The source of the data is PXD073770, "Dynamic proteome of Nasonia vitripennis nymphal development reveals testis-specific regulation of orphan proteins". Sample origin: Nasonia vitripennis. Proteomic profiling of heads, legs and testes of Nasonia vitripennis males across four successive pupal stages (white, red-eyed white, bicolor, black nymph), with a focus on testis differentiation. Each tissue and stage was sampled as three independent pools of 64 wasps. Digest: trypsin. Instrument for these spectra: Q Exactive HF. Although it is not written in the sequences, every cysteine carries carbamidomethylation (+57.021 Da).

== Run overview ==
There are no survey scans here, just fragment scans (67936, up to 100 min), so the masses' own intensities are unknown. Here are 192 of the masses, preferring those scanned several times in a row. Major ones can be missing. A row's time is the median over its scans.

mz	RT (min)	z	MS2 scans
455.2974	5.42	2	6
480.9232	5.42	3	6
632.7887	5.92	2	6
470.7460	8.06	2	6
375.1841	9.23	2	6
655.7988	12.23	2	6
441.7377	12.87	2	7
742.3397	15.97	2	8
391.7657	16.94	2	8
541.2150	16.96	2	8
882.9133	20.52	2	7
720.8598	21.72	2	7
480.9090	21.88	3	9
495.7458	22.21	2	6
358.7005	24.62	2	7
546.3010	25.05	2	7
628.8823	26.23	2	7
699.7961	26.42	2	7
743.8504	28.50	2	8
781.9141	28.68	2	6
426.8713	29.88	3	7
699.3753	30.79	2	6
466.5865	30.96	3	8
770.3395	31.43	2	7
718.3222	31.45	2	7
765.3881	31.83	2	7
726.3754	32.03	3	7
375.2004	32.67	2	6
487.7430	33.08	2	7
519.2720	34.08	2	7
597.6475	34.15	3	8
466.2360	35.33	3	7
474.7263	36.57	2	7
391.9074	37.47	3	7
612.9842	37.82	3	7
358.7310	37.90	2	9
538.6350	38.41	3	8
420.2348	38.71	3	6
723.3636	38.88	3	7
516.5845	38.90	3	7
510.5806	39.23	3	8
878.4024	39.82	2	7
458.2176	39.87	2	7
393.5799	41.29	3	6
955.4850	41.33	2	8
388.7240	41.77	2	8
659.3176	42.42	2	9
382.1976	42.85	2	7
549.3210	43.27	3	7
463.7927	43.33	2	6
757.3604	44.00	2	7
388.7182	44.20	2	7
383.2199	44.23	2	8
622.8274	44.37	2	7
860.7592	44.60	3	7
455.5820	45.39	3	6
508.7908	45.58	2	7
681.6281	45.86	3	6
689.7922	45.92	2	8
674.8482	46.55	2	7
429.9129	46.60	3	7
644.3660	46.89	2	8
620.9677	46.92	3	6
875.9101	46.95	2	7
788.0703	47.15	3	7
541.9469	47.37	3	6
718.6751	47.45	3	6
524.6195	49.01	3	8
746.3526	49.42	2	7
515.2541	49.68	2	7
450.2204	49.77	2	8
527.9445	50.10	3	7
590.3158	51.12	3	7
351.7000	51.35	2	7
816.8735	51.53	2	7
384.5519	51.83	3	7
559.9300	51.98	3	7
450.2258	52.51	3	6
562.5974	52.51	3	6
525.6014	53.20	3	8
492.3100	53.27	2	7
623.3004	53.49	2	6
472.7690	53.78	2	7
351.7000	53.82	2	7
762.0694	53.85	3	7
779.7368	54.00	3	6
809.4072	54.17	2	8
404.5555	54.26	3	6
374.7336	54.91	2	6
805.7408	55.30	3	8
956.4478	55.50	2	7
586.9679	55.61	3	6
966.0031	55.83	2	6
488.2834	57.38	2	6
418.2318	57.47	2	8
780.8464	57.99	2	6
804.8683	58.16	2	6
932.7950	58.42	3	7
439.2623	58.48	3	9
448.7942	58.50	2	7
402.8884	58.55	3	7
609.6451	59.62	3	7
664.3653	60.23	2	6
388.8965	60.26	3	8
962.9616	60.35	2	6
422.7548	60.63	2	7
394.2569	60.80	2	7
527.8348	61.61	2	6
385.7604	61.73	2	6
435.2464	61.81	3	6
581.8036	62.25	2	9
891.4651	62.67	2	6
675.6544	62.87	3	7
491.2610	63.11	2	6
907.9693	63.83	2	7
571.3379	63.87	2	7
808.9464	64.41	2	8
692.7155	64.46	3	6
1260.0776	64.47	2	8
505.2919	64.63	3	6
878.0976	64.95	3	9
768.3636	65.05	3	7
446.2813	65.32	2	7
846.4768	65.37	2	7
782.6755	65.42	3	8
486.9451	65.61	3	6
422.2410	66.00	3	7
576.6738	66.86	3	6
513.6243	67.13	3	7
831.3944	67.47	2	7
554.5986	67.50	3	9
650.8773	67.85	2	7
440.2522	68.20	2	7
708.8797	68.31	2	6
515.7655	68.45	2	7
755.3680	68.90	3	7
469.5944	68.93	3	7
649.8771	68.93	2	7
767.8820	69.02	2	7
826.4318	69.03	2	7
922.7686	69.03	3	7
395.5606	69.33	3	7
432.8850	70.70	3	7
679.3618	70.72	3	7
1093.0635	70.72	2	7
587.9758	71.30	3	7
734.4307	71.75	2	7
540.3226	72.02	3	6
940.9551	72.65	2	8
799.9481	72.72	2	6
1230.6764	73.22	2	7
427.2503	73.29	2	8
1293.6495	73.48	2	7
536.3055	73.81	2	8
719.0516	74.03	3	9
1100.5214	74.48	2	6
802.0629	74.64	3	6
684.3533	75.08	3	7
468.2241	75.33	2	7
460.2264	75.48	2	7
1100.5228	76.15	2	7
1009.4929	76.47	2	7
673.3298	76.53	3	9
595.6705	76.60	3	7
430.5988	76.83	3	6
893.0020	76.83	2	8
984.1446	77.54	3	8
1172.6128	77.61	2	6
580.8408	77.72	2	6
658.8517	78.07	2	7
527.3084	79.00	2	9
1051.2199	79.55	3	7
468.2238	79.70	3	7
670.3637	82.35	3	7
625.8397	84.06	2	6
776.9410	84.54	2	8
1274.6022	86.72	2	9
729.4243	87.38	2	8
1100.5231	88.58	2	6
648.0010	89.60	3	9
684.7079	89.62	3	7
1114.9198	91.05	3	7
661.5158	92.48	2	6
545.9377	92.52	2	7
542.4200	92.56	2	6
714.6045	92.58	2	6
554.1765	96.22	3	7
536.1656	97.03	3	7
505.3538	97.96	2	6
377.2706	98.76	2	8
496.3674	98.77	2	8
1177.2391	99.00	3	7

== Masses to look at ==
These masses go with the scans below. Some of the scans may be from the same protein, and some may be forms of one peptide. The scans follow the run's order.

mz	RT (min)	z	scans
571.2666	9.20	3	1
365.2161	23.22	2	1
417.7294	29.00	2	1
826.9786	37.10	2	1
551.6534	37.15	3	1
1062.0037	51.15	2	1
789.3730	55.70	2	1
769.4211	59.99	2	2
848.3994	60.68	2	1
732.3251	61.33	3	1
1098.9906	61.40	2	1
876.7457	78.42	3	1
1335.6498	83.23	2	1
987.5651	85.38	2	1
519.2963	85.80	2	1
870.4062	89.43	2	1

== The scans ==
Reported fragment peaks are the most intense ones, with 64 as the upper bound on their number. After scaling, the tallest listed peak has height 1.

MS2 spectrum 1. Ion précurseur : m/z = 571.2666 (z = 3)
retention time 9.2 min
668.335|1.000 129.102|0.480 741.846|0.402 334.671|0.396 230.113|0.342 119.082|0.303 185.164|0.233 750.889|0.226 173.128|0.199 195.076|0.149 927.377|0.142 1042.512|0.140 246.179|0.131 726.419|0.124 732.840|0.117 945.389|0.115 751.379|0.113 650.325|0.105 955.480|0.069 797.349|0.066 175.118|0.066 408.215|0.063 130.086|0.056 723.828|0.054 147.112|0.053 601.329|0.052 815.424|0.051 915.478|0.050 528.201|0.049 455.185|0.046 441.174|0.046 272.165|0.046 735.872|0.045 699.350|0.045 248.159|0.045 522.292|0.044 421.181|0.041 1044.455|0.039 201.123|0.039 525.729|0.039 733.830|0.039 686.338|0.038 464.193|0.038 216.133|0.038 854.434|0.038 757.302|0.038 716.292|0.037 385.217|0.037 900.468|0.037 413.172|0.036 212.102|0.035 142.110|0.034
Peptide candidates:
#1 TQSESHSTSVPGEHTK (99%)
Peak assignments:
668.335|1.000[y(6)] 129.102|0.480[y(1)-H2O] 741.846|0.402[y(14)(2+)] 334.671|0.396[y(6)(2+)] 230.113|0.342[b(2)] 119.082|0.303[unassigned] 185.164|0.233[unassigned] 750.889|0.226[unassigned] 173.128|0.199[unassigned] 195.076|0.149[unassigned] 927.377|0.142[b(9)-H2O] 1042.512|0.140[y(10)] 246.179|0.131[unassigned] 726.419|0.124[unassigned] 732.840|0.117[y(14)-H2O(2+)] 945.389|0.115[b(9)] 751.379|0.113[unassigned] 650.325|0.105[y(6)-H2O] 955.480|0.069[y(9)] 797.349|0.066[unassigned] 175.118|0.066[unassigned] 408.215|0.063[unassigned] 130.086|0.056[y(1)-NH3] 723.828|0.054[unassigned] 147.112|0.053[y(1)] 601.329|0.052[unassigned] 815.424|0.051[unassigned] 915.478|0.050[unassigned] 528.201|0.049[unassigned] 455.185|0.046[unassigned] 441.174|0.046[internal SESH] 272.165|0.046[unassigned] 735.872|0.045[unassigned] 699.350|0.045[unassigned] 248.159|0.045[y(2)] 522.292|0.044[unassigned] 421.181|0.041[internal PGEH] 1044.455|0.039[b(10)] 201.123|0.039[unassigned] 525.729|0.039[unassigned] 733.830|0.039[unassigned] 686.338|0.038[unassigned] 464.193|0.038[b(9)-H2O(2+)] 216.133|0.038[unassigned] 854.434|0.038[y(8)] 757.302|0.038[b(7)] 716.292|0.037[unassigned] 385.217|0.037[y(3)] 900.468|0.037[unassigned] 413.172|0.036[unassigned] 212.102|0.035[b(2)-H2O] 142.110|0.034[unassigned]

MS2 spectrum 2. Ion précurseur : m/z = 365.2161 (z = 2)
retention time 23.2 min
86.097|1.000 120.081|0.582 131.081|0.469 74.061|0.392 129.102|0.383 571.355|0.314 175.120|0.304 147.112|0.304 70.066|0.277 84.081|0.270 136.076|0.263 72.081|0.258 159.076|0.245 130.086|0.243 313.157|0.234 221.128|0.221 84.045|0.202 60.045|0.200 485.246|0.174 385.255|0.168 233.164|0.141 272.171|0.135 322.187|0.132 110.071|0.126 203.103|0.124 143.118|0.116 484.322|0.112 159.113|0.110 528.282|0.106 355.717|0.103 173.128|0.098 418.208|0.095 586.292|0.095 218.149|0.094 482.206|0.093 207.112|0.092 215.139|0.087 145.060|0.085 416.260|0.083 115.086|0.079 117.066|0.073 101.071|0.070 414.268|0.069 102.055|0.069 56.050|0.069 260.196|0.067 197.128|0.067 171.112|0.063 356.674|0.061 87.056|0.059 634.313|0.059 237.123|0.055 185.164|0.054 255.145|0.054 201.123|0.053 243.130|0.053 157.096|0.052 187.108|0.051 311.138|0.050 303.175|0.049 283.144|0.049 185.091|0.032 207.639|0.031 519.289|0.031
Peptide candidates:
#1 SASVIPR (99%)
Peak assignments:
86.097|1.000[L/I immonium] 120.081|0.582[unassigned] 131.081|0.469[a(2)] 74.061|0.392[unassigned] 129.102|0.383[unassigned] 571.355|0.314[y(5)] 175.120|0.304[y(1)] 147.112|0.304[unassigned] 70.066|0.277[P immonium] 84.081|0.270[unassigned] 136.076|0.263[unassigned] 72.081|0.258[V immonium] 159.076|0.245[b(2)] 130.086|0.243[unassigned] 313.157|0.234[unassigned] 221.128|0.221[unassigned] 84.045|0.202[unassigned] 60.045|0.200[a(1)] 485.246|0.174[unassigned] 385.255|0.168[y(3)] 233.164|0.141[unassigned] 272.171|0.135[y(2)] 322.187|0.132[unassigned] 110.071|0.126[unassigned] 203.103|0.124[unassigned] 143.118|0.116[unassigned] 484.322|0.112[y(4)] 159.113|0.110[unassigned] 528.282|0.106[unassigned] 355.717|0.103[unassigned] 173.128|0.098[unassigned] 418.208|0.095[unassigned] 586.292|0.095[unassigned] 218.149|0.094[unassigned] 482.206|0.093[unassigned] 207.112|0.092[unassigned] 215.139|0.087[unassigned] 145.060|0.085[unassigned] 416.260|0.083[unassigned] 115.086|0.079[unassigned] 117.066|0.073[unassigned] 101.071|0.070[unassigned] 414.268|0.069[unassigned] 102.055|0.069[unassigned] 56.050|0.069[unassigned] 260.196|0.067[unassigned] 197.128|0.067[unassigned] 171.112|0.063[unassigned] 356.674|0.061[unassigned] 87.056|0.059[unassigned] 634.313|0.059[unassigned] 237.123|0.055[unassigned] 185.164|0.054[unassigned] 255.145|0.054[y(2)-NH3] 201.123|0.053[unassigned] 243.130|0.053[unassigned] 157.096|0.052[unassigned] 187.108|0.051[unassigned] 311.138|0.050[unassigned] 303.175|0.049[unassigned] 283.144|0.049[unassigned] 185.091|0.032[unassigned] 207.639|0.031[unassigned] 519.289|0.031[unassigned]

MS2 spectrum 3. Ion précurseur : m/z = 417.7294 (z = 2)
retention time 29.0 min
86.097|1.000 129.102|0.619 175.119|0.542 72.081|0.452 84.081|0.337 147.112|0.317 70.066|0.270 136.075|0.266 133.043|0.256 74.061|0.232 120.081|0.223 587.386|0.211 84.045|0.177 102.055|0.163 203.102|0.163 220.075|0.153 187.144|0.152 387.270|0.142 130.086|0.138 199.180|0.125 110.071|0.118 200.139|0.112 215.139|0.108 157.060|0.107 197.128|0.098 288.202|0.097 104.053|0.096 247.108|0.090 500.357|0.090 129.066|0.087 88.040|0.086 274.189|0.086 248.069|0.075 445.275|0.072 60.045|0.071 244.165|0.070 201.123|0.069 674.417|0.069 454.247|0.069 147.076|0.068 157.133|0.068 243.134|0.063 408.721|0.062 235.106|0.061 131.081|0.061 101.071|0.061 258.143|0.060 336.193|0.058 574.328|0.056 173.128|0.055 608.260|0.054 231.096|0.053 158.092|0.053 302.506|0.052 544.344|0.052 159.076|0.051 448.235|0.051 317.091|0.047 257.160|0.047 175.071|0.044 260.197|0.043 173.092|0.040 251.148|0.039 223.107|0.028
Peptide candidates:
#1 CSSLIVR (99%)
Peak assignments:
86.097|1.000[L/I immonium] 129.102|0.619[unassigned] 175.119|0.542[y(1)] 72.081|0.452[V immonium] 84.081|0.337[unassigned] 147.112|0.317[unassigned] 70.066|0.270[unassigned] 136.075|0.266[unassigned] 133.043|0.256[a(1)] 74.061|0.232[unassigned] 120.081|0.223[unassigned] 587.386|0.211[y(5)] 84.045|0.177[unassigned] 102.055|0.163[unassigned] 203.102|0.163[unassigned] 220.075|0.153[a(2)] 187.144|0.152[unassigned] 387.270|0.142[y(3)] 130.086|0.138[unassigned] 199.180|0.125[unassigned] 110.071|0.118[unassigned] 200.139|0.112[unassigned] 215.139|0.108[unassigned] 157.060|0.107[unassigned] 197.128|0.098[unassigned] 288.202|0.097[unassigned] 104.053|0.096[unassigned] 247.108|0.090[unassigned] 500.357|0.090[y(4)] 129.066|0.087[unassigned] 88.040|0.086[unassigned] 274.189|0.086[y(2)] 248.069|0.075[b(2)] 445.275|0.072[unassigned] 60.045|0.071[S immonium] 244.165|0.070[unassigned] 201.123|0.069[unassigned] 674.417|0.069[y(6)] 454.247|0.069[unassigned] 147.076|0.068[unassigned] 157.133|0.068[unassigned] 243.134|0.063[unassigned] 408.721|0.062[p-H2O(2+)] 235.106|0.061[unassigned] 131.081|0.061[unassigned] 101.071|0.061[unassigned] 258.143|0.060[unassigned] 336.193|0.058[unassigned] 574.328|0.056[unassigned] 173.128|0.055[unassigned] 608.260|0.054[unassigned] 231.096|0.053[unassigned] 158.092|0.053[y(1)-NH3] 302.506|0.052[unassigned] 544.344|0.052[unassigned] 159.076|0.051[unassigned] 448.235|0.051[unassigned] 317.091|0.047[b(3)-H2O] 257.160|0.047[y(2)-NH3] 175.071|0.044[unassigned] 260.197|0.043[unassigned] 173.092|0.040[unassigned] 251.148|0.039[unassigned] 223.107|0.028[unassigned]

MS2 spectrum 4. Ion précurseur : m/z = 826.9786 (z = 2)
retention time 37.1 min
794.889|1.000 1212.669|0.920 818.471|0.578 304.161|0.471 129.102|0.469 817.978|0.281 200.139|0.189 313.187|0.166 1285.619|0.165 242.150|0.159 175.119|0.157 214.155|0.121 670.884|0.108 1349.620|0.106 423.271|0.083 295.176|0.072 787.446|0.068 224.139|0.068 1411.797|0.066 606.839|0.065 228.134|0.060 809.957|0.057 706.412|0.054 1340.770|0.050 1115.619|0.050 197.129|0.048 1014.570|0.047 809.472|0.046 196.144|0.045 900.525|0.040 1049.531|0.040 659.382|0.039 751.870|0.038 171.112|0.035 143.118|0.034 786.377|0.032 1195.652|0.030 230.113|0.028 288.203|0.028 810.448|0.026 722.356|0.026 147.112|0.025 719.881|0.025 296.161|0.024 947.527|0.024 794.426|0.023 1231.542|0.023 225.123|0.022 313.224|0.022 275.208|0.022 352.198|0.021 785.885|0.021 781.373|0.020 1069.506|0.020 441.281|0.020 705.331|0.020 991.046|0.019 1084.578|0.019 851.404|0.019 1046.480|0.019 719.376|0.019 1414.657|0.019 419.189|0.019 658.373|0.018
Peptide candidates:
#1 QLAKPTNLQNSAVLR (99%)
Peak assignments:
794.889|1.000[unassigned] 1212.669|0.920[y(11)] 818.471|0.578[p-NH3(2+)] 304.161|0.471[unassigned] 129.102|0.469[unassigned] 817.978|0.281[p-H2O(2+)] 200.139|0.189[internal AK] 313.187|0.166[b(3)] 1285.619|0.165[unassigned] 242.150|0.159[b(2)] 175.119|0.157[y(1)] 214.155|0.121[a(2)] 670.884|0.108[y(12)(2+)] 1349.620|0.106[unassigned] 423.271|0.083[b(4)-H2O] 295.176|0.072[b(3)-H2O] 787.446|0.068[y(7)] 224.139|0.068[b(2)-H2O] 1411.797|0.066[y(13)] 606.839|0.065[y(11)(2+)] 228.134|0.060[unassigned] 809.957|0.057[unassigned] 706.412|0.054[y(13)(2+)] 1340.770|0.050[y(12)] 1115.619|0.050[y(10)] 197.129|0.048[unassigned] 1014.570|0.047[y(9)] 809.472|0.046[unassigned] 196.144|0.045[unassigned] 900.525|0.040[y(8)] 1049.531|0.040[unassigned] 659.382|0.039[y(6)] 751.870|0.038[unassigned] 171.112|0.035[internal AV] 143.118|0.034[internal AV-CO] 786.377|0.032[unassigned] 1195.652|0.030[b(11)] 230.113|0.028[unassigned] 288.203|0.028[y(2)] 810.448|0.026[unassigned] 722.356|0.026[unassigned] 147.112|0.025[unassigned] 719.881|0.025[unassigned] 296.161|0.024[b(3)-NH3] 947.527|0.024[unassigned] 794.426|0.023[unassigned] 1231.542|0.023[unassigned] 225.123|0.022[b(2)-NH3] 313.224|0.022[internal LAK] 275.208|0.022[unassigned] 352.198|0.021[unassigned] 785.885|0.021[unassigned] 781.373|0.020[unassigned] 1069.506|0.020[unassigned] 441.281|0.020[b(4)] 705.331|0.020[unassigned] 991.046|0.019[unassigned] 1084.578|0.019[unassigned] 851.404|0.019[unassigned] 1046.480|0.019[unassigned] 719.376|0.019[unassigned] 1414.657|0.019[unassigned] 419.189|0.019[unassigned] 658.373|0.018[unassigned]
Likely interfering peptide: AGVLGQM[Oxidation]EEFRDER [z=2] - 228.134: b(3) | 304.161: y(2) | 419.189: y(3) | 722.356: y(5) | 851.404: y(6) | 1349.620: b(12)

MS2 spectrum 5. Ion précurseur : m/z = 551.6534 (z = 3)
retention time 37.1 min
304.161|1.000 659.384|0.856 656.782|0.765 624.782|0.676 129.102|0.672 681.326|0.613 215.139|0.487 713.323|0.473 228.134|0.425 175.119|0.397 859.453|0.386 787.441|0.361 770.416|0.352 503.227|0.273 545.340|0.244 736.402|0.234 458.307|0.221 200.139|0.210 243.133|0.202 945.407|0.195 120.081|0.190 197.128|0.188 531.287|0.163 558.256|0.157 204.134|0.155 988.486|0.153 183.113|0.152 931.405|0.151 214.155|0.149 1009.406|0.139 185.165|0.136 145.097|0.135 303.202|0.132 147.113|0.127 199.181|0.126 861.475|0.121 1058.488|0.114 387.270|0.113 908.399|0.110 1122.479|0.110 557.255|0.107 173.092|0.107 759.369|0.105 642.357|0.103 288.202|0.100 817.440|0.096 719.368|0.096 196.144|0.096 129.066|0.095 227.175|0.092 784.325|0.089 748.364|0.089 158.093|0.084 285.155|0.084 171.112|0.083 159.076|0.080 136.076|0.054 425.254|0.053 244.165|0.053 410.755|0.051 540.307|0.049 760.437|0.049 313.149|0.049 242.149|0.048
The same neutral mass as scan 4, at another charge and at about the same time. Recurring here: that scan's b(2), y(1), y(2), y(6) and y(7).
Peptide candidates:
#1 QLAKPTNLQNSAVLR (99%)
Peak assignments:
304.161|1.000[unassigned] 659.384|0.856[y(6)] 656.782|0.765[unassigned] 624.782|0.676[unassigned] 129.102|0.672[unassigned] 681.326|0.613[unassigned] 215.139|0.487[unassigned] 713.323|0.473[unassigned] 228.134|0.425[unassigned] 175.119|0.397[y(1)] 859.453|0.386[unassigned] 787.441|0.361[y(7)] 770.416|0.352[y(7)-NH3] 503.227|0.273[unassigned] 545.340|0.244[y(5)] 736.402|0.234[b(7)-NH3] 458.307|0.221[y(4)] 200.139|0.210[unassigned] 243.133|0.202[unassigned] 945.407|0.195[unassigned] 120.081|0.190[unassigned] 197.128|0.188[unassigned] 531.287|0.163[unassigned] 558.256|0.157[unassigned] 204.134|0.155[unassigned] 988.486|0.153[unassigned] 183.113|0.152[unassigned] 931.405|0.151[unassigned] 214.155|0.149[a(2)] 1009.406|0.139[unassigned] 185.165|0.136[unassigned] 145.097|0.135[unassigned] 303.202|0.132[unassigned] 147.113|0.127[unassigned] 199.181|0.126[unassigned] 861.475|0.121[unassigned] 1058.488|0.114[unassigned] 387.270|0.113[y(3)] 908.399|0.110[unassigned] 1122.479|0.110[unassigned] 557.255|0.107[unassigned] 173.092|0.107[unassigned] 759.369|0.105[unassigned] 642.357|0.103[y(6)-NH3] 288.202|0.100[y(2)] 817.440|0.096[unassigned] 719.368|0.096[unassigned] 196.144|0.096[unassigned] 129.066|0.095[unassigned] 227.175|0.092[unassigned] 784.325|0.089[unassigned] 748.364|0.089[unassigned] 158.093|0.084[y(1)-NH3] 285.155|0.084[unassigned] 171.112|0.083[unassigned] 159.076|0.080[unassigned] 136.076|0.054[unassigned] 425.254|0.053[unassigned] 244.165|0.053[unassigned] 410.755|0.051[unassigned] 540.307|0.049[unassigned] 760.437|0.049[unassigned] 313.149|0.049[internal PTN] 242.149|0.048[b(2)]

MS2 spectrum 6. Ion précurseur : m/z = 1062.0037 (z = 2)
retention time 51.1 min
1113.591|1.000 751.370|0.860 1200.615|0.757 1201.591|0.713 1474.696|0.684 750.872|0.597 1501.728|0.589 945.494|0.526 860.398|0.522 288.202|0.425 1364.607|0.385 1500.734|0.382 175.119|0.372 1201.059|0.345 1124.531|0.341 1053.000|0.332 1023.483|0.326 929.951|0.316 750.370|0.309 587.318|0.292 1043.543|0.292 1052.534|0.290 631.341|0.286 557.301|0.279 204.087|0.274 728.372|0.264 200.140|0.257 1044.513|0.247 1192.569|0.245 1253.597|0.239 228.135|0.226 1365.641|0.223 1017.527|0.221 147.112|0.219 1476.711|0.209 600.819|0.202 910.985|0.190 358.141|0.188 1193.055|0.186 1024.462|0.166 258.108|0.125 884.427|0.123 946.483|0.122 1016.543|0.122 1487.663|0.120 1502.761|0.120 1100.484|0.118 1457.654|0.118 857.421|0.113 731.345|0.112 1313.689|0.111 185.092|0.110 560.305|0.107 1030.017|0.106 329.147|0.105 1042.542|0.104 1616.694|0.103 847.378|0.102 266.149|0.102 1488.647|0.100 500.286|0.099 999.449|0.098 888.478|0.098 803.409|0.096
Peptide candidates: no confident match

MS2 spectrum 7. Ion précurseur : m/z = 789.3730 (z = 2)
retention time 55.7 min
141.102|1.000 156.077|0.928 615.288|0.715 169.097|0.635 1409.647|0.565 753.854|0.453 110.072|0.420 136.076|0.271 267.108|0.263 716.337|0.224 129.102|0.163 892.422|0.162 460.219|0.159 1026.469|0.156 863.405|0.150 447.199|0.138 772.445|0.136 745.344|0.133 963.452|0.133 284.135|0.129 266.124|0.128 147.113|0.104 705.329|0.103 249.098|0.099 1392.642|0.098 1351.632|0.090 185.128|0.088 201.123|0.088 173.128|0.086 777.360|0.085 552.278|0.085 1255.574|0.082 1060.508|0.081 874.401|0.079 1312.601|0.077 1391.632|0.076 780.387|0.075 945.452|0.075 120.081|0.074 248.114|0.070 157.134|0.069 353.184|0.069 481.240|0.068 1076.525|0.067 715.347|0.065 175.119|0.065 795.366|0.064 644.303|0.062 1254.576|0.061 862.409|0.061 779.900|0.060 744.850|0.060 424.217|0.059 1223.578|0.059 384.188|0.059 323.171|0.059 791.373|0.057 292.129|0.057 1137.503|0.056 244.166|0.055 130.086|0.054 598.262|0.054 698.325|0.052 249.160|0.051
Peptide candidates:
#1 APPGTQYFTPAYQH (99%)
Peak assignments:
141.102|1.000[a(2)] 156.077|0.928[y(1)] 615.288|0.715[y(5)] 169.097|0.635[b(2)] 1409.647|0.565[y(12)] 753.854|0.453[y(13)(2+)] 110.072|0.420[H immonium] 136.076|0.271[Y immonium] 267.108|0.263[y(2)-NH3] 716.337|0.224[y(6)] 129.102|0.163[unassigned] 892.422|0.162[unassigned] 460.219|0.159[internal PAYQ] 1026.469|0.156[y(8)] 863.405|0.150[y(7)] 447.199|0.138[y(3)] 772.445|0.136[unassigned] 745.344|0.133[y(13)-NH3(2+)] 963.452|0.133[b(9)] 284.135|0.129[y(2)] 266.124|0.128[y(2)-H2O] 147.113|0.104[unassigned] 705.329|0.103[y(12)(2+)] 249.098|0.099[unassigned] 1392.642|0.098[y(12)-H2O isotope] 1351.632|0.090[unassigned] 185.128|0.088[unassigned] 201.123|0.088[unassigned] 173.128|0.086[unassigned] 777.360|0.085[unassigned] 552.278|0.085[b(6)] 1255.574|0.082[y(10)] 1060.508|0.081[b(10)] 874.401|0.079[unassigned] 1312.601|0.077[y(11)] 1391.632|0.076[y(12)-H2O] 780.387|0.075[unassigned] 945.452|0.075[b(9)-H2O] 120.081|0.074[F immonium] 248.114|0.070[unassigned] 157.134|0.069[unassigned] 353.184|0.069[internal PPGT] 481.240|0.068[internal PPGTQ] 1076.525|0.067[unassigned] 715.347|0.065[b(7)] 175.119|0.065[unassigned] 795.366|0.064[unassigned] 644.303|0.062[internal PPGTQY] 1254.576|0.061[unassigned] 862.409|0.061[b(8)] 779.900|0.060[unassigned] 744.850|0.060[y(13)-H2O(2+)] 424.217|0.059[b(5)] 1223.578|0.059[unassigned] 384.188|0.059[internal PGTQ] 323.171|0.059[b(4)] 791.373|0.057[unassigned] 292.129|0.057[internal QY] 1137.503|0.056[y(9)-NH3] 244.166|0.055[unassigned] 130.086|0.054[unassigned] 598.262|0.054[y(5)-NH3] 698.325|0.052[unassigned] 249.160|0.051[unassigned]

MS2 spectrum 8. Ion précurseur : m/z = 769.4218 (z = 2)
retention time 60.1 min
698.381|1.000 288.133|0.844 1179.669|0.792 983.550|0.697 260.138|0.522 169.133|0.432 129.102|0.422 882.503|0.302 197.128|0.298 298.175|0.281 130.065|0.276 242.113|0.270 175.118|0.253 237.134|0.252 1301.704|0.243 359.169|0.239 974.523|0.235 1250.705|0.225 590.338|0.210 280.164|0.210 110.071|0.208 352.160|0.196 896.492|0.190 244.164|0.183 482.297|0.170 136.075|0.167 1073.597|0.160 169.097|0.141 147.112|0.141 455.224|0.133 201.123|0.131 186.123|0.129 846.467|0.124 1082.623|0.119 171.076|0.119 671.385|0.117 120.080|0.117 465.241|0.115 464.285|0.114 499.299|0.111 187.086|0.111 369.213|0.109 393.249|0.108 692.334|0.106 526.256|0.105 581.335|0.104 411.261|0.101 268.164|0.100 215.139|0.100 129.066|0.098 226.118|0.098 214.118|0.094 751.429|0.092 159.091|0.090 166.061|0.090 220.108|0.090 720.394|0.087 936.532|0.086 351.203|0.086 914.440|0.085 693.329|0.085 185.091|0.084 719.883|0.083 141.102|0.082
Peptide candidates:
#1 TWAPVTIAPTAGQPK (99%)
Peak assignments:
698.381|1.000[y(7)] 288.133|0.844[b(2)] 1179.669|0.792[y(12)] 983.550|0.697[y(10)] 260.138|0.522[a(2)] 169.133|0.432[internal PV-CO] 129.102|0.422[y(1)-H2O] 882.503|0.302[y(9)] 197.128|0.298[internal PV] 298.175|0.281[internal PVT] 130.065|0.276[unassigned] 242.113|0.270[unassigned] 175.118|0.253[unassigned] 237.134|0.252[unassigned] 1301.704|0.243[unassigned] 359.169|0.239[b(3)] 974.523|0.235[unassigned] 1250.705|0.225[y(13)] 590.338|0.210[y(12)(2+)] 280.164|0.210[internal PVT-H2O] 110.071|0.208[unassigned] 352.160|0.196[unassigned] 896.492|0.190[unassigned] 244.164|0.183[y(2)] 482.297|0.170[internal PVTIA] 136.075|0.167[unassigned] 1073.597|0.160[unassigned] 169.097|0.141[internal AP] 147.112|0.141[y(1)] 455.224|0.133[internal PTAGQ] 201.123|0.131[internal VT] 186.123|0.129[unassigned] 846.467|0.124[unassigned] 1082.623|0.119[y(11)] 171.076|0.119[unassigned] 671.385|0.117[unassigned] 120.080|0.117[unassigned] 465.241|0.115[unassigned] 464.285|0.114[unassigned] 499.299|0.111[unassigned] 187.086|0.111[unassigned] 369.213|0.109[internal APVT] 393.249|0.108[unassigned] 692.334|0.106[unassigned] 526.256|0.105[unassigned] 581.335|0.104[y(12)-H2O(2+)] 411.261|0.101[internal PVTI] 268.164|0.100[internal APV] 215.139|0.100[internal TI] 129.066|0.098[internal AG] 226.118|0.098[internal QP] 214.118|0.094[unassigned] 751.429|0.092[unassigned] 159.091|0.090[W immonium] 166.061|0.090[unassigned] 220.108|0.090[unassigned] 720.394|0.087[unassigned] 936.532|0.086[unassigned] 351.203|0.086[unassigned] 914.440|0.085[unassigned] 693.329|0.085[unassigned] 185.091|0.084[unassigned] 719.883|0.083[unassigned] 141.102|0.082[internal AP-CO]
Likely interfering peptide: VHDLVQSTLEQIR [z=2] - 175.118: y(1) | 237.134: b(2) | 352.160: b(3) | 465.241: b(4) | 846.467: y(7) | 974.523: y(8) | 1073.597: y(9) | 1301.704: y(11)

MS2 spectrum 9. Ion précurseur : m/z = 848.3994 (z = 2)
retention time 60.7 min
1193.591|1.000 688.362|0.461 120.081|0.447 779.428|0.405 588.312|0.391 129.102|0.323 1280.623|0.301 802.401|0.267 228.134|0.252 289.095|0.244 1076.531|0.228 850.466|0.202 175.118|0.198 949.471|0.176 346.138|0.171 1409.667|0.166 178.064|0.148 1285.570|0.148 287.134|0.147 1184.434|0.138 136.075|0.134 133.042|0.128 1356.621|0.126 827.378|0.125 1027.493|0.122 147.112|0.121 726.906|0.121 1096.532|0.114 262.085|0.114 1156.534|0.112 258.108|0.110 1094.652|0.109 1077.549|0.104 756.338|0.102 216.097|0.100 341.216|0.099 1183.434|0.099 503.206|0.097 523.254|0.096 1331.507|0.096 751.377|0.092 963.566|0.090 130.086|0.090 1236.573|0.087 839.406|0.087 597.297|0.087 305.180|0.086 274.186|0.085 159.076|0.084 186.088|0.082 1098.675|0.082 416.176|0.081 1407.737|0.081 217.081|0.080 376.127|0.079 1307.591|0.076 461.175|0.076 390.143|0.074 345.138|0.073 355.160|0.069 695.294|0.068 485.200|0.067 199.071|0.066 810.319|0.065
Peptide candidates:
#1 TGQESPFFNPTSEVR (99%)
Peak assignments:
1193.591|1.000[y(10)] 688.362|0.461[y(6)] 120.081|0.447[F immonium] 779.428|0.405[unassigned] 588.312|0.391[unassigned] 129.102|0.323[unassigned] 1280.623|0.301[y(11)] 802.401|0.267[y(7)] 228.134|0.252[unassigned] 289.095|0.244[unassigned] 1076.531|0.228[unassigned] 850.466|0.202[unassigned] 175.118|0.198[y(1)] 949.471|0.176[y(8)] 346.138|0.171[unassigned] 1409.667|0.166[y(12)] 178.064|0.148[unassigned] 1285.570|0.148[unassigned] 287.134|0.147[b(3)] 1184.434|0.138[unassigned] 136.075|0.134[unassigned] 133.042|0.128[unassigned] 1356.621|0.126[unassigned] 827.378|0.125[unassigned] 1027.493|0.122[unassigned] 147.112|0.121[unassigned] 726.906|0.121[unassigned] 1096.532|0.114[y(9)] 262.085|0.114[unassigned] 1156.534|0.112[unassigned] 258.108|0.110[unassigned] 1094.652|0.109[unassigned] 1077.549|0.104[unassigned] 756.338|0.102[unassigned] 216.097|0.100[unassigned] 341.216|0.099[unassigned] 1183.434|0.099[unassigned] 503.206|0.097[b(5)] 523.254|0.096[unassigned] 1331.507|0.096[unassigned] 751.377|0.092[unassigned] 963.566|0.090[unassigned] 130.086|0.090[unassigned] 1236.573|0.087[unassigned] 839.406|0.087[unassigned] 597.297|0.087[y(10)(2+)] 305.180|0.086[unassigned] 274.186|0.085[y(2)] 159.076|0.084[b(2)] 186.088|0.082[unassigned] 1098.675|0.082[unassigned] 416.176|0.081[b(4)] 1407.737|0.081[unassigned] 217.081|0.080[unassigned] 376.127|0.079[unassigned] 1307.591|0.076[unassigned] 461.175|0.076[unassigned] 390.143|0.074[unassigned] 345.138|0.073[internal QES] 355.160|0.069[unassigned] 695.294|0.068[unassigned] 485.200|0.067[b(5)-H2O] 199.071|0.066[unassigned] 810.319|0.065[unassigned]
Likely interfering peptide: TCQACPDIYPWTGK [z=2] - 147.112: y(1) | 262.085: b(2) | 305.180: y(3) | 390.143: b(3) | 588.312: y(5) | 751.377: y(6) | 1076.531: y(9) | 1236.573: y(10)

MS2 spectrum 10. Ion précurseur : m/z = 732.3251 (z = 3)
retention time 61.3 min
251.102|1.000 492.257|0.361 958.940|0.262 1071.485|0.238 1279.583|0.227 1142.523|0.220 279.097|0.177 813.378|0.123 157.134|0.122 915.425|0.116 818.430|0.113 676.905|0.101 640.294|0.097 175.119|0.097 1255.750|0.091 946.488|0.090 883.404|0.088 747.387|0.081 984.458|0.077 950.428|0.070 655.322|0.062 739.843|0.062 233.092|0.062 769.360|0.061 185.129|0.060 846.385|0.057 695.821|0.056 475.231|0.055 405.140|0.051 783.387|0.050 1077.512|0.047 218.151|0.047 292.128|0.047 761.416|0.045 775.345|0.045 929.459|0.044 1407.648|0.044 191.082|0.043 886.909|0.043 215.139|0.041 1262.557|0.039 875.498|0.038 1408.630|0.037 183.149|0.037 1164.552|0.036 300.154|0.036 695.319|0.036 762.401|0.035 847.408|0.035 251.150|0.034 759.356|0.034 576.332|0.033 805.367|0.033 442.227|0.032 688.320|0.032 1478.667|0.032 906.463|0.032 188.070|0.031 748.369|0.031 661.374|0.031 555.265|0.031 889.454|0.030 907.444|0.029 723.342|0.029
Peptide candidates:
#1 DYSGFFAQHASTNNYPGYR (99%)
Peak assignments:
251.102|1.000[a(2)] 492.257|0.361[y(4)] 958.940|0.262[y(17)(2+)] 1071.485|0.238[y(9)] 1279.583|0.227[y(11)] 1142.523|0.220[y(10)] 279.097|0.177[b(2)] 813.378|0.123[y(14)(2+)] 157.134|0.122[unassigned] 915.425|0.116[y(16)(2+)] 818.430|0.113[unassigned] 676.905|0.101[unassigned] 640.294|0.097[y(11)(2+)] 175.119|0.097[y(1)] 1255.750|0.091[unassigned] 946.488|0.090[unassigned] 883.404|0.088[y(7)] 747.387|0.081[unassigned] 984.458|0.077[y(8)] 950.428|0.070[y(17)-NH3(2+)] 655.322|0.062[y(5)] 739.843|0.062[y(13)(2+)] 233.092|0.062[unassigned] 769.360|0.061[y(6)] 185.129|0.060[unassigned] 846.385|0.057[unassigned] 695.821|0.056[y(12)-H2O(2+) isotope] 475.231|0.055[y(4)-NH3] 405.140|0.051[b(4)-H2O] 783.387|0.050[unassigned] 1077.512|0.047[unassigned] 218.151|0.047[unassigned] 292.128|0.047[internal SGF] 761.416|0.045[unassigned] 775.345|0.045[unassigned] 929.459|0.044[unassigned] 1407.648|0.044[y(12)] 191.082|0.043[unassigned] 886.909|0.043[y(15)(2+)] 215.139|0.041[unassigned] 1262.557|0.039[y(11)-NH3] 875.498|0.038[unassigned] 1408.630|0.037[unassigned] 183.149|0.037[unassigned] 1164.552|0.036[unassigned] 300.154|0.036[unassigned] 695.319|0.036[y(12)-H2O(2+)] 762.401|0.035[unassigned] 847.408|0.035[unassigned] 251.150|0.034[unassigned] 759.356|0.034[unassigned] 576.332|0.033[unassigned] 805.367|0.033[unassigned] 442.227|0.032[unassigned] 688.320|0.032[unassigned] 1478.667|0.032[y(13)] 906.463|0.032[unassigned] 188.070|0.031[unassigned] 748.369|0.031[unassigned] 661.374|0.031[unassigned] 555.265|0.031[unassigned] 889.454|0.030[unassigned] 907.444|0.029[unassigned] 723.342|0.029[unassigned]

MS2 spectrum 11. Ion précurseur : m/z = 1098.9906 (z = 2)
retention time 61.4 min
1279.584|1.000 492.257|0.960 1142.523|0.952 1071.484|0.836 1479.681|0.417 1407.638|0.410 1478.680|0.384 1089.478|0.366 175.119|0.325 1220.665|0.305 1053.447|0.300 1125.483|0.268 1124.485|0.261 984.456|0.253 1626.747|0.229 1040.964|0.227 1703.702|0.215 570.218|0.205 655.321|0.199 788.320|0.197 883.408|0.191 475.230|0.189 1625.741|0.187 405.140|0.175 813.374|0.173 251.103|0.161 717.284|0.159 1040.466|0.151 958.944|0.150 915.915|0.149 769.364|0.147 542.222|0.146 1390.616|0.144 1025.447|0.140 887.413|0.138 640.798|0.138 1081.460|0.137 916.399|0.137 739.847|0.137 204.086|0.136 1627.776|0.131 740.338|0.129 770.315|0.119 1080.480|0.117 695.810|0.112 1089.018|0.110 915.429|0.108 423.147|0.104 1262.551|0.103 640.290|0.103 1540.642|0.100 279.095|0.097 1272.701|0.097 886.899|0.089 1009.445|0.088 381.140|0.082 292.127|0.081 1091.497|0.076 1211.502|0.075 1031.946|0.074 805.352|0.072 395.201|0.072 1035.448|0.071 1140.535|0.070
Peptide candidates:
#1 DYSGFFAQHASTNNYPGYR as its M+2 isotope (99%)
Peak assignments:
1279.584|1.000[y(11)] 492.257|0.960[y(4)] 1142.523|0.952[y(10)] 1071.484|0.836[y(9)] 1479.681|0.417[y(13) isotope] 1407.638|0.410[y(12)] 1478.680|0.384[y(13)] 1089.478|0.366[p-NH3(2+)] 175.119|0.325[y(1)] 1220.665|0.305[unassigned] 1053.447|0.300[b(9)] 1125.483|0.268[y(10)-NH3] 1124.485|0.261[b(10)] 984.456|0.253[y(8)] 1626.747|0.229[y(14) isotope] 1040.964|0.227[y(18)(2+) isotope] 1703.702|0.215[b(15)] 570.218|0.205[b(5)] 655.321|0.199[y(5)] 788.320|0.197[b(7)] 883.408|0.191[y(7)] 475.230|0.189[y(4)-NH3] 1625.741|0.187[y(14)] 405.140|0.175[b(4)-H2O] 813.374|0.173[y(14)(2+)] 251.103|0.161[a(2)] 717.284|0.159[b(6)] 1040.466|0.151[y(18)(2+)] 958.944|0.150[y(17)(2+)] 915.915|0.149[unassigned] 769.364|0.147[y(6)] 542.222|0.146[a(5)] 1390.616|0.144[y(12)-NH3] 1025.447|0.140[a(9)] 887.413|0.138[unassigned] 640.798|0.138[y(11)(2+) isotope] 1081.460|0.137[unassigned] 916.399|0.137[b(8)] 739.847|0.137[y(13)(2+)] 204.086|0.136[unassigned] 1627.776|0.131[unassigned] 740.338|0.129[unassigned] 770.315|0.119[b(7)-H2O] 1080.480|0.117[unassigned] 695.810|0.112[y(12)-NH3(2+)] 1089.018|0.110[unassigned] 915.429|0.108[y(16)(2+)] 423.147|0.104[b(4)] 1262.551|0.103[y(11)-NH3] 640.290|0.103[y(11)(2+)] 1540.642|0.100[b(14)] 279.095|0.097[b(2)] 1272.701|0.097[unassigned] 886.899|0.089[y(15)(2+)] 1009.445|0.088[unassigned] 381.140|0.082[unassigned] 292.127|0.081[internal SGF] 1091.497|0.076[unassigned] 1211.502|0.075[b(11)] 1031.946|0.074[y(18)-NH3(2+)] 805.352|0.072[unassigned] 395.201|0.072[y(3)] 1035.448|0.071[b(9)-H2O] 1140.535|0.070[unassigned]

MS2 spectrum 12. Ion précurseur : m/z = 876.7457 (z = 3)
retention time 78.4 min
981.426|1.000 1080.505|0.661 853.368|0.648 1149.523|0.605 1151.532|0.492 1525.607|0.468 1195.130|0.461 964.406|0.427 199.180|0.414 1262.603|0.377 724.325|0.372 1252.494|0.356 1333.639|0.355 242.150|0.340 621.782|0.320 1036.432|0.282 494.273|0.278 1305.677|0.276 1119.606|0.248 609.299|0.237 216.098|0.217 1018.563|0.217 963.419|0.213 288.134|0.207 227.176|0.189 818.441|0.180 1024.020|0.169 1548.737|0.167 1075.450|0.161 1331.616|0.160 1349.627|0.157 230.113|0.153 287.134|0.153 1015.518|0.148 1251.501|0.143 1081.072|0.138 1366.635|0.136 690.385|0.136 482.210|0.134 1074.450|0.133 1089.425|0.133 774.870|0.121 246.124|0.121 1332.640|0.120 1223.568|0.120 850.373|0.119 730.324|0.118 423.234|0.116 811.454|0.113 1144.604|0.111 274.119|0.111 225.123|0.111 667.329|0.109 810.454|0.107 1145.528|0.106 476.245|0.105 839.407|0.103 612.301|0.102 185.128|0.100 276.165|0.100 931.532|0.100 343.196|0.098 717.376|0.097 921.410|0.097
Peptide candidates:
#1 LADSYYHADLLSQAVQEDDAFTR (99%)
Peak assignments:
981.426|1.000[y(8)] 1080.505|0.661[y(9)] 853.368|0.648[y(7)] 1149.523|0.605[b(10)] 1151.532|0.492[y(10)] 1525.607|0.468[unassigned] 1195.130|0.461[unassigned] 964.406|0.427[y(8)-NH3] 199.180|0.414[internal LL-CO] 1262.603|0.377[b(11)] 724.325|0.372[y(6)] 1252.494|0.356[unassigned] 1333.639|0.355[unassigned] 242.150|0.340[unassigned] 621.782|0.320[unassigned] 1036.432|0.282[b(9)] 494.273|0.278[y(4)] 1305.677|0.276[unassigned] 1119.606|0.248[unassigned] 609.299|0.237[y(5)] 216.098|0.217[internal SQ] 1018.563|0.217[unassigned] 963.419|0.213[y(8)-H2O] 288.134|0.207[unassigned] 227.176|0.189[internal LL] 818.441|0.180[unassigned] 1024.020|0.169[unassigned] 1548.737|0.167[b(14)] 1075.450|0.161[unassigned] 1331.616|0.160[b(12)-H2O] 1349.627|0.157[b(12)] 230.113|0.153[unassigned] 287.134|0.153[internal SQA] 1015.518|0.148[unassigned] 1251.501|0.143[unassigned] 1081.072|0.138[unassigned] 1366.635|0.136[y(12)] 690.385|0.136[unassigned] 482.210|0.134[y(8)-H2O(2+)] 1074.450|0.133[unassigned] 1089.425|0.133[unassigned] 774.870|0.121[b(14)(2+)] 246.124|0.121[unassigned] 1332.640|0.120[unassigned] 1223.568|0.120[unassigned] 850.373|0.119[b(7)] 730.324|0.118[unassigned] 423.234|0.116[y(3)] 811.454|0.113[unassigned] 1144.604|0.111[unassigned] 274.119|0.111[unassigned] 225.123|0.111[unassigned] 667.329|0.109[unassigned] 810.454|0.107[unassigned] 1145.528|0.106[unassigned] 476.245|0.105[unassigned] 839.407|0.103[unassigned] 612.301|0.102[unassigned] 185.128|0.100[b(2)] 276.165|0.100[y(2)] 931.532|0.100[unassigned] 343.196|0.098[unassigned] 717.376|0.097[unassigned] 921.410|0.097[b(8)]
Likely interfering peptide: IQTQIQELNEKWTSLQTLTAER [z=3] - 242.150: b(2) | 343.196: b(3) | 476.245: y(4) | 818.441: y(7) | 1119.606: y(10) | 1305.677: y(11)

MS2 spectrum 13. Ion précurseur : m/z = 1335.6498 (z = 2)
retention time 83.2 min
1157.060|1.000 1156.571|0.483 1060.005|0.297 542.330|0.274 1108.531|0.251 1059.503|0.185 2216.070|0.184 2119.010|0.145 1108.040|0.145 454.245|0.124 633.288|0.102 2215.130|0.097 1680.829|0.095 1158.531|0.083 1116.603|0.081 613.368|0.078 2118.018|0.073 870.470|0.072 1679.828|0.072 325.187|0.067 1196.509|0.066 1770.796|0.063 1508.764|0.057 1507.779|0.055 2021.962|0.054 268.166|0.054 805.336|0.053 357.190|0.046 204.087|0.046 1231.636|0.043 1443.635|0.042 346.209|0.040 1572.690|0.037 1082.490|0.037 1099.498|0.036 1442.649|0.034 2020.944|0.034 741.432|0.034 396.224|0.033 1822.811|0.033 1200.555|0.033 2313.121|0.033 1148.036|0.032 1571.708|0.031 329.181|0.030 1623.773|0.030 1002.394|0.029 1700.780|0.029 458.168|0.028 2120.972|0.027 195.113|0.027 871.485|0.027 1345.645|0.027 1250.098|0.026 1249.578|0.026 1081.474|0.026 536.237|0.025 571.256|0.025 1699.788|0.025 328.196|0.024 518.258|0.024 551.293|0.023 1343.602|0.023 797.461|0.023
Peptide candidates:
#1 VAWPPPPEDGDYIDFVEQAPVQAK as its M+2 isotope (99%)
Peak assignments:
1157.060|1.000[unassigned] 1156.571|0.483[y(21)(2+)] 1060.005|0.297[y(19)(2+) isotope] 542.330|0.274[y(5)] 1108.531|0.251[unassigned] 1059.503|0.185[y(19)(2+)] 2216.070|0.184[unassigned] 2119.010|0.145[y(19) isotope] 1108.040|0.145[y(20)(2+)] 454.245|0.124[b(4)] 633.288|0.102[internal PPPPED] 2215.130|0.097[unassigned] 1680.829|0.095[y(15) isotope] 1158.531|0.083[unassigned] 1116.603|0.081[y(10)] 613.368|0.078[y(6)] 2118.018|0.073[y(19)] 870.470|0.072[y(8)] 1679.828|0.072[y(15)] 325.187|0.067[internal PVQ] 1196.509|0.066[unassigned] 1770.796|0.063[unassigned] 1508.764|0.057[unassigned] 1507.779|0.055[y(13)] 2021.962|0.054[y(18) isotope] 268.166|0.054[internal APV] 805.336|0.053[unassigned] 357.190|0.046[b(3)] 204.087|0.046[unassigned] 1231.636|0.043[y(11)] 1443.635|0.042[unassigned] 346.209|0.040[y(3)] 1572.690|0.037[unassigned] 1082.490|0.037[unassigned] 1099.498|0.036[y(20)-NH3(2+)] 1442.649|0.034[unassigned] 2020.944|0.034[y(18)] 741.432|0.034[y(7)] 396.224|0.033[internal QAPV] 1822.811|0.033[unassigned] 1200.555|0.033[unassigned] 2313.121|0.033[unassigned] 1148.036|0.032[y(21)-NH3(2+)] 1571.708|0.031[unassigned] 329.181|0.030[y(3)-NH3] 1623.773|0.030[unassigned] 1002.394|0.029[unassigned] 1700.780|0.029[b(15) isotope] 458.168|0.028[unassigned] 2120.972|0.027[unassigned] 195.113|0.027[unassigned] 871.485|0.027[unassigned] 1345.645|0.027[unassigned] 1250.098|0.026[unassigned] 1249.578|0.026[y(22)(2+)] 1081.474|0.026[unassigned] 536.237|0.025[internal PPPED] 571.256|0.025[unassigned] 1699.788|0.025[b(15)] 328.196|0.024[y(3)-H2O] 518.258|0.024[internal PPPPE] 551.293|0.023[b(5)] 1343.602|0.023[unassigned] 797.461|0.023[unassigned]

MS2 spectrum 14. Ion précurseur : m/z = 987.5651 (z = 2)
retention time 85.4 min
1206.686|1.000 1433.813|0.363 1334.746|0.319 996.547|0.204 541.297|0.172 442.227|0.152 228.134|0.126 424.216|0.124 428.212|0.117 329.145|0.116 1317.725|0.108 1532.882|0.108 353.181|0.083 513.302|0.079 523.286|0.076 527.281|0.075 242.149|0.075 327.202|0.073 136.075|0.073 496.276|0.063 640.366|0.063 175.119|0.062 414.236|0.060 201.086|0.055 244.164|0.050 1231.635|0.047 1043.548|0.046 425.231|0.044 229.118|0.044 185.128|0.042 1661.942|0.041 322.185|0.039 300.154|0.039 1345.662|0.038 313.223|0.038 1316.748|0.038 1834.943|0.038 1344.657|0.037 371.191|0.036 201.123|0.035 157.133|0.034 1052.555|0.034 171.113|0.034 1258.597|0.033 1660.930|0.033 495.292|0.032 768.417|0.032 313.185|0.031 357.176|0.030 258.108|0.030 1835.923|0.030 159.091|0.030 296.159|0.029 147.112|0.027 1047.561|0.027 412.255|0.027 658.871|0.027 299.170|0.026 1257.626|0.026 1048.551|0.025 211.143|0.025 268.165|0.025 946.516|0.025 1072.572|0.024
Peptide candidates:
#1 EAIGAVVQPLPTSYLIFR (90%)
Peak assignments:
1206.686|1.000[y(10)] 1433.813|0.363[y(12)] 1334.746|0.319[y(11)] 996.547|0.204[y(8)] 541.297|0.172[b(6)] 442.227|0.152[b(5)] 228.134|0.126[internal VQ] 424.216|0.124[b(5)-H2O] 428.212|0.117[unassigned] 329.145|0.116[unassigned] 1317.725|0.108[y(11)-NH3] 1532.882|0.108[y(13)] 353.181|0.083[b(4)-H2O] 513.302|0.079[a(6)] 523.286|0.076[b(6)-H2O] 527.281|0.075[unassigned] 242.149|0.075[internal AIG] 327.202|0.073[internal VVQ] 136.075|0.073[Y immonium] 496.276|0.063[internal PLPTS] 640.366|0.063[b(7)] 175.119|0.062[y(1)] 414.236|0.060[a(5)] 201.086|0.055[b(2)] 244.164|0.050[unassigned] 1231.635|0.047[unassigned] 1043.548|0.046[unassigned] 425.231|0.044[unassigned] 229.118|0.044[unassigned] 185.128|0.042[internal AI] 1661.942|0.041[y(15) isotope] 322.185|0.039[y(2)] 300.154|0.039[unassigned] 1345.662|0.038[unassigned] 313.223|0.038[unassigned] 1316.748|0.038[unassigned] 1834.943|0.038[unassigned] 1344.657|0.037[unassigned] 371.191|0.036[b(4)] 201.123|0.035[unassigned] 157.133|0.034[internal AI-CO] 1052.555|0.034[unassigned] 171.113|0.034[internal IG] 1258.597|0.033[unassigned] 1660.930|0.033[y(15)] 495.292|0.032[unassigned] 768.417|0.032[b(8)] 313.185|0.031[internal AIGA] 357.176|0.030[unassigned] 258.108|0.030[unassigned] 1835.923|0.030[unassigned] 159.091|0.030[unassigned] 296.159|0.029[b(3)-H2O] 147.112|0.027[unassigned] 1047.561|0.027[unassigned] 412.255|0.027[unassigned] 658.871|0.027[y(11)-H2O(2+)] 299.170|0.026[unassigned] 1257.626|0.026[unassigned] 1048.551|0.025[unassigned] 211.143|0.025[internal PL] 268.165|0.025[unassigned] 946.516|0.025[unassigned] 1072.572|0.024[unassigned]

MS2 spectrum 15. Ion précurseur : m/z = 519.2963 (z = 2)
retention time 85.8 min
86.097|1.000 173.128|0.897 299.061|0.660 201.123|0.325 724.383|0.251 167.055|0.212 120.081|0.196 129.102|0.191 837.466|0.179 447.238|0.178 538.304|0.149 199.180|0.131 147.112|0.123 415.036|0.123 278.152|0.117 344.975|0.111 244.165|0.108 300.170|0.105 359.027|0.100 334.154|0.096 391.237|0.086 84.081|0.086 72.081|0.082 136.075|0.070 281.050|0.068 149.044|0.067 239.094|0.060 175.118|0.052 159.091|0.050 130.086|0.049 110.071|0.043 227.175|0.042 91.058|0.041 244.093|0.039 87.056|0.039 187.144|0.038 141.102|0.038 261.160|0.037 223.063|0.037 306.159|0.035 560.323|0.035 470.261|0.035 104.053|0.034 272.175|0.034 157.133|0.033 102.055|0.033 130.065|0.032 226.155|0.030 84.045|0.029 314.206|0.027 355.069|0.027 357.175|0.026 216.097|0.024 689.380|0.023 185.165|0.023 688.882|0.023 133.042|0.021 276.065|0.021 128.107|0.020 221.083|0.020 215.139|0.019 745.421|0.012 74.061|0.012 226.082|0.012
Peptide candidates:
#1 SLIWFLMK (99%)
Peak assignments:
86.097|1.000[L/I immonium] 173.128|0.897[a(2)] 299.061|0.660[unassigned] 201.123|0.325[b(2)] 724.383|0.251[y(5)] 167.055|0.212[unassigned] 120.081|0.196[F immonium] 129.102|0.191[y(1)-H2O] 837.466|0.179[y(6)] 447.238|0.178[internal IWF] 538.304|0.149[y(4)] 199.180|0.131[internal LI-CO] 147.112|0.123[y(1)] 415.036|0.123[unassigned] 278.152|0.117[y(2)] 344.975|0.111[unassigned] 244.165|0.108[unassigned] 300.170|0.105[internal IW] 359.027|0.100[unassigned] 334.154|0.096[internal WF] 391.237|0.086[y(3)] 84.081|0.086[K-NH3 immonium] 72.081|0.082[unassigned] 136.075|0.070[unassigned] 281.050|0.068[unassigned] 149.044|0.067[unassigned] 239.094|0.060[unassigned] 175.118|0.052[unassigned] 159.091|0.050[W immonium] 130.086|0.049[y(1)-NH3] 110.071|0.043[unassigned] 227.175|0.042[internal LI] 91.058|0.041[unassigned] 244.093|0.039[unassigned] 87.056|0.039[unassigned] 187.144|0.038[unassigned] 141.102|0.038[unassigned] 261.160|0.037[internal FL] 223.063|0.037[unassigned] 306.159|0.035[internal WF-CO] 560.323|0.035[internal LIWF] 470.261|0.035[unassigned] 104.053|0.034[M immonium] 272.175|0.034[internal IW-CO] 157.133|0.033[unassigned] 102.055|0.033[unassigned] 130.065|0.032[unassigned] 226.155|0.030[unassigned] 84.045|0.029[unassigned] 314.206|0.027[b(3)] 355.069|0.027[unassigned] 357.175|0.026[unassigned] 216.097|0.024[unassigned] 689.380|0.023[unassigned] 185.165|0.023[unassigned] 688.882|0.023[unassigned] 133.042|0.021[unassigned] 276.065|0.021[unassigned] 128.107|0.020[unassigned] 221.083|0.020[unassigned] 215.139|0.019[unassigned] 745.421|0.012[unassigned] 74.061|0.012[unassigned] 226.082|0.012[unassigned]

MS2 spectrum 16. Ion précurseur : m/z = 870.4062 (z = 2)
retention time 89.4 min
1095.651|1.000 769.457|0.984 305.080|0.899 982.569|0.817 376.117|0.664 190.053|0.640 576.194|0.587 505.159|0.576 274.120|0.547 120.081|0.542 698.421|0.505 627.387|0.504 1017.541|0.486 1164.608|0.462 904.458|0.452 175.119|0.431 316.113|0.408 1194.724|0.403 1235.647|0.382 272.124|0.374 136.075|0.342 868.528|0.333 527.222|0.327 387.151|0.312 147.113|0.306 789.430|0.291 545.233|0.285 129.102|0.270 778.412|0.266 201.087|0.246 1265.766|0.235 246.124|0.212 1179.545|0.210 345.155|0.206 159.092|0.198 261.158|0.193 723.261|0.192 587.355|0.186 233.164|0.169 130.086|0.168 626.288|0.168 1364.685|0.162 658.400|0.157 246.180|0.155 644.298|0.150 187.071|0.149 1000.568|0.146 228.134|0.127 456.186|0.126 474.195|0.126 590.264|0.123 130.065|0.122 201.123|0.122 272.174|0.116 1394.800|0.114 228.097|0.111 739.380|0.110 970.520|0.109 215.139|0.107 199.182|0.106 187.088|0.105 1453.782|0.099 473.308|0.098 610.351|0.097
Peptide candidates:
#1 [Acetyl]-M[Oxidation]DAEAFLDMANQVVK (99%)
Peak assignments:
1095.651|1.000[unassigned] 769.457|0.984[unassigned] 305.080|0.899[b(2)] 982.569|0.817[unassigned] 376.117|0.664[b(3)] 190.053|0.640[b(1)] 576.194|0.587[b(5)] 505.159|0.576[b(4)] 274.120|0.547[unassigned] 120.081|0.542[F immonium] 698.421|0.505[unassigned] 627.387|0.504[unassigned] 1017.541|0.486[y(9)] 1164.608|0.462[y(10)] 904.458|0.452[y(8)] 175.119|0.431[unassigned] 316.113|0.408[internal DAE] 1194.724|0.403[unassigned] 1235.647|0.382[y(11)] 272.124|0.374[internal AEA] 136.075|0.342[unassigned] 868.528|0.333[unassigned] 527.222|0.327[unassigned] 387.151|0.312[internal DAEA] 147.113|0.306[y(1)] 789.430|0.291[y(7)] 545.233|0.285[unassigned] 129.102|0.270[y(1)-H2O] 778.412|0.266[unassigned] 201.087|0.246[unassigned] 1265.766|0.235[unassigned] 246.124|0.212[unassigned] 1179.545|0.210[unassigned] 345.155|0.206[unassigned] 159.092|0.198[unassigned] 261.158|0.193[unassigned] 723.261|0.192[b(6)] 587.355|0.186[y(5)] 233.164|0.169[unassigned] 130.086|0.168[y(1)-NH3] 626.288|0.168[unassigned] 1364.685|0.162[y(12)] 658.400|0.157[unassigned] 246.180|0.155[y(2)] 644.298|0.150[unassigned] 187.071|0.149[unassigned] 1000.568|0.146[unassigned] 228.134|0.127[unassigned] 456.186|0.126[unassigned] 474.195|0.126[unassigned] 590.264|0.123[unassigned] 130.065|0.122[unassigned] 201.123|0.122[unassigned] 272.174|0.116[unassigned] 1394.800|0.114[unassigned] 228.097|0.111[unassigned] 739.380|0.110[unassigned] 970.520|0.109[unassigned] 215.139|0.107[unassigned] 199.182|0.106[unassigned] 187.088|0.105[unassigned] 1453.782|0.099[unassigned] 473.308|0.098[y(4)] 610.351|0.097[unassigned]

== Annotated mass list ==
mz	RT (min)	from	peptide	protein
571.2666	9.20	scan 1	TQSESHSTSVPGEHTK	Oxysterol-binding protein (A0A7M7H4X3)
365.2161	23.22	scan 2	SASVIPR	Oxysterol-binding protein (A0A7M7H4X3)
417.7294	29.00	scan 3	CSSLIVR	Oxysterol-binding protein (A0A7M7H4X3)
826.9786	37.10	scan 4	QLAKPTNLQNSAVLR	Zasp-like motif domain-containing protein (A0A7M7R444)
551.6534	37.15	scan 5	QLAKPTNLQNSAVLR	Zasp-like motif domain-containing protein (A0A7M7R444)
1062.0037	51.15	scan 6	unknown	-
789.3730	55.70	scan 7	APPGTQYFTPAYQH	Zasp-like motif domain-containing protein (A0A7M7R444)
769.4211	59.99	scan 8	TWAPVTIAPTAGQPK	Zasp-like motif domain-containing protein (A0A7M7R444)
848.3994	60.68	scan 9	TGQESPFFNPTSEVR	Oxysterol-binding protein (A0A7M7H4X3)
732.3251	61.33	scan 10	DYSGFFAQHASTNNYPGYR	Zasp-like motif domain-containing protein (A0A7M7R444)
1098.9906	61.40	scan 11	DYSGFFAQHASTNNYPGYR as its M+2 isotope	Zasp-like motif domain-containing protein (A0A7M7R444)
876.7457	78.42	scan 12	LADSYYHADLLSQAVQEDDAFTR	Oxysterol-binding protein (A0A7M7H4X3)
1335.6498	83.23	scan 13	VAWPPPPEDGDYIDFVEQAPVQAK as its M+2 isotope	Zasp-like motif domain-containing protein (A0A7M7R444)
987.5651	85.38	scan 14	EAIGAVVQPLPTSYLIFR	Oxysterol-binding protein (A0A7M7H4X3)
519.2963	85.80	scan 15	SLIWFLMK	Oxysterol-binding protein (A0A7M7H4X3)
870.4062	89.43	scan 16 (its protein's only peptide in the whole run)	[Acetyl]-M[Oxidation]DAEAFLDMANQVVK	Trimeric intracellular cation channel type B (A0A7M7QL18) (rests on one peptide)

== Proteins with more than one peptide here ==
- Scans 1, 2, 3, 9, 12, 14 and 15: 7 peptides of Oxysterol-binding protein (A0A7M7H4X3). These scans cover residues 18-33, 236-253, 273-286, 379-386, 413-435 and 623-637 of its 902 residues.
- Scans 4, 5, 7, 8, 10, 11 and 13: 5 peptides of Zasp-like motif domain-containing protein (A0A7M7R444). These scans cover residues 46-60, 79-102, 154-168 and 300-332 of its 332 residues.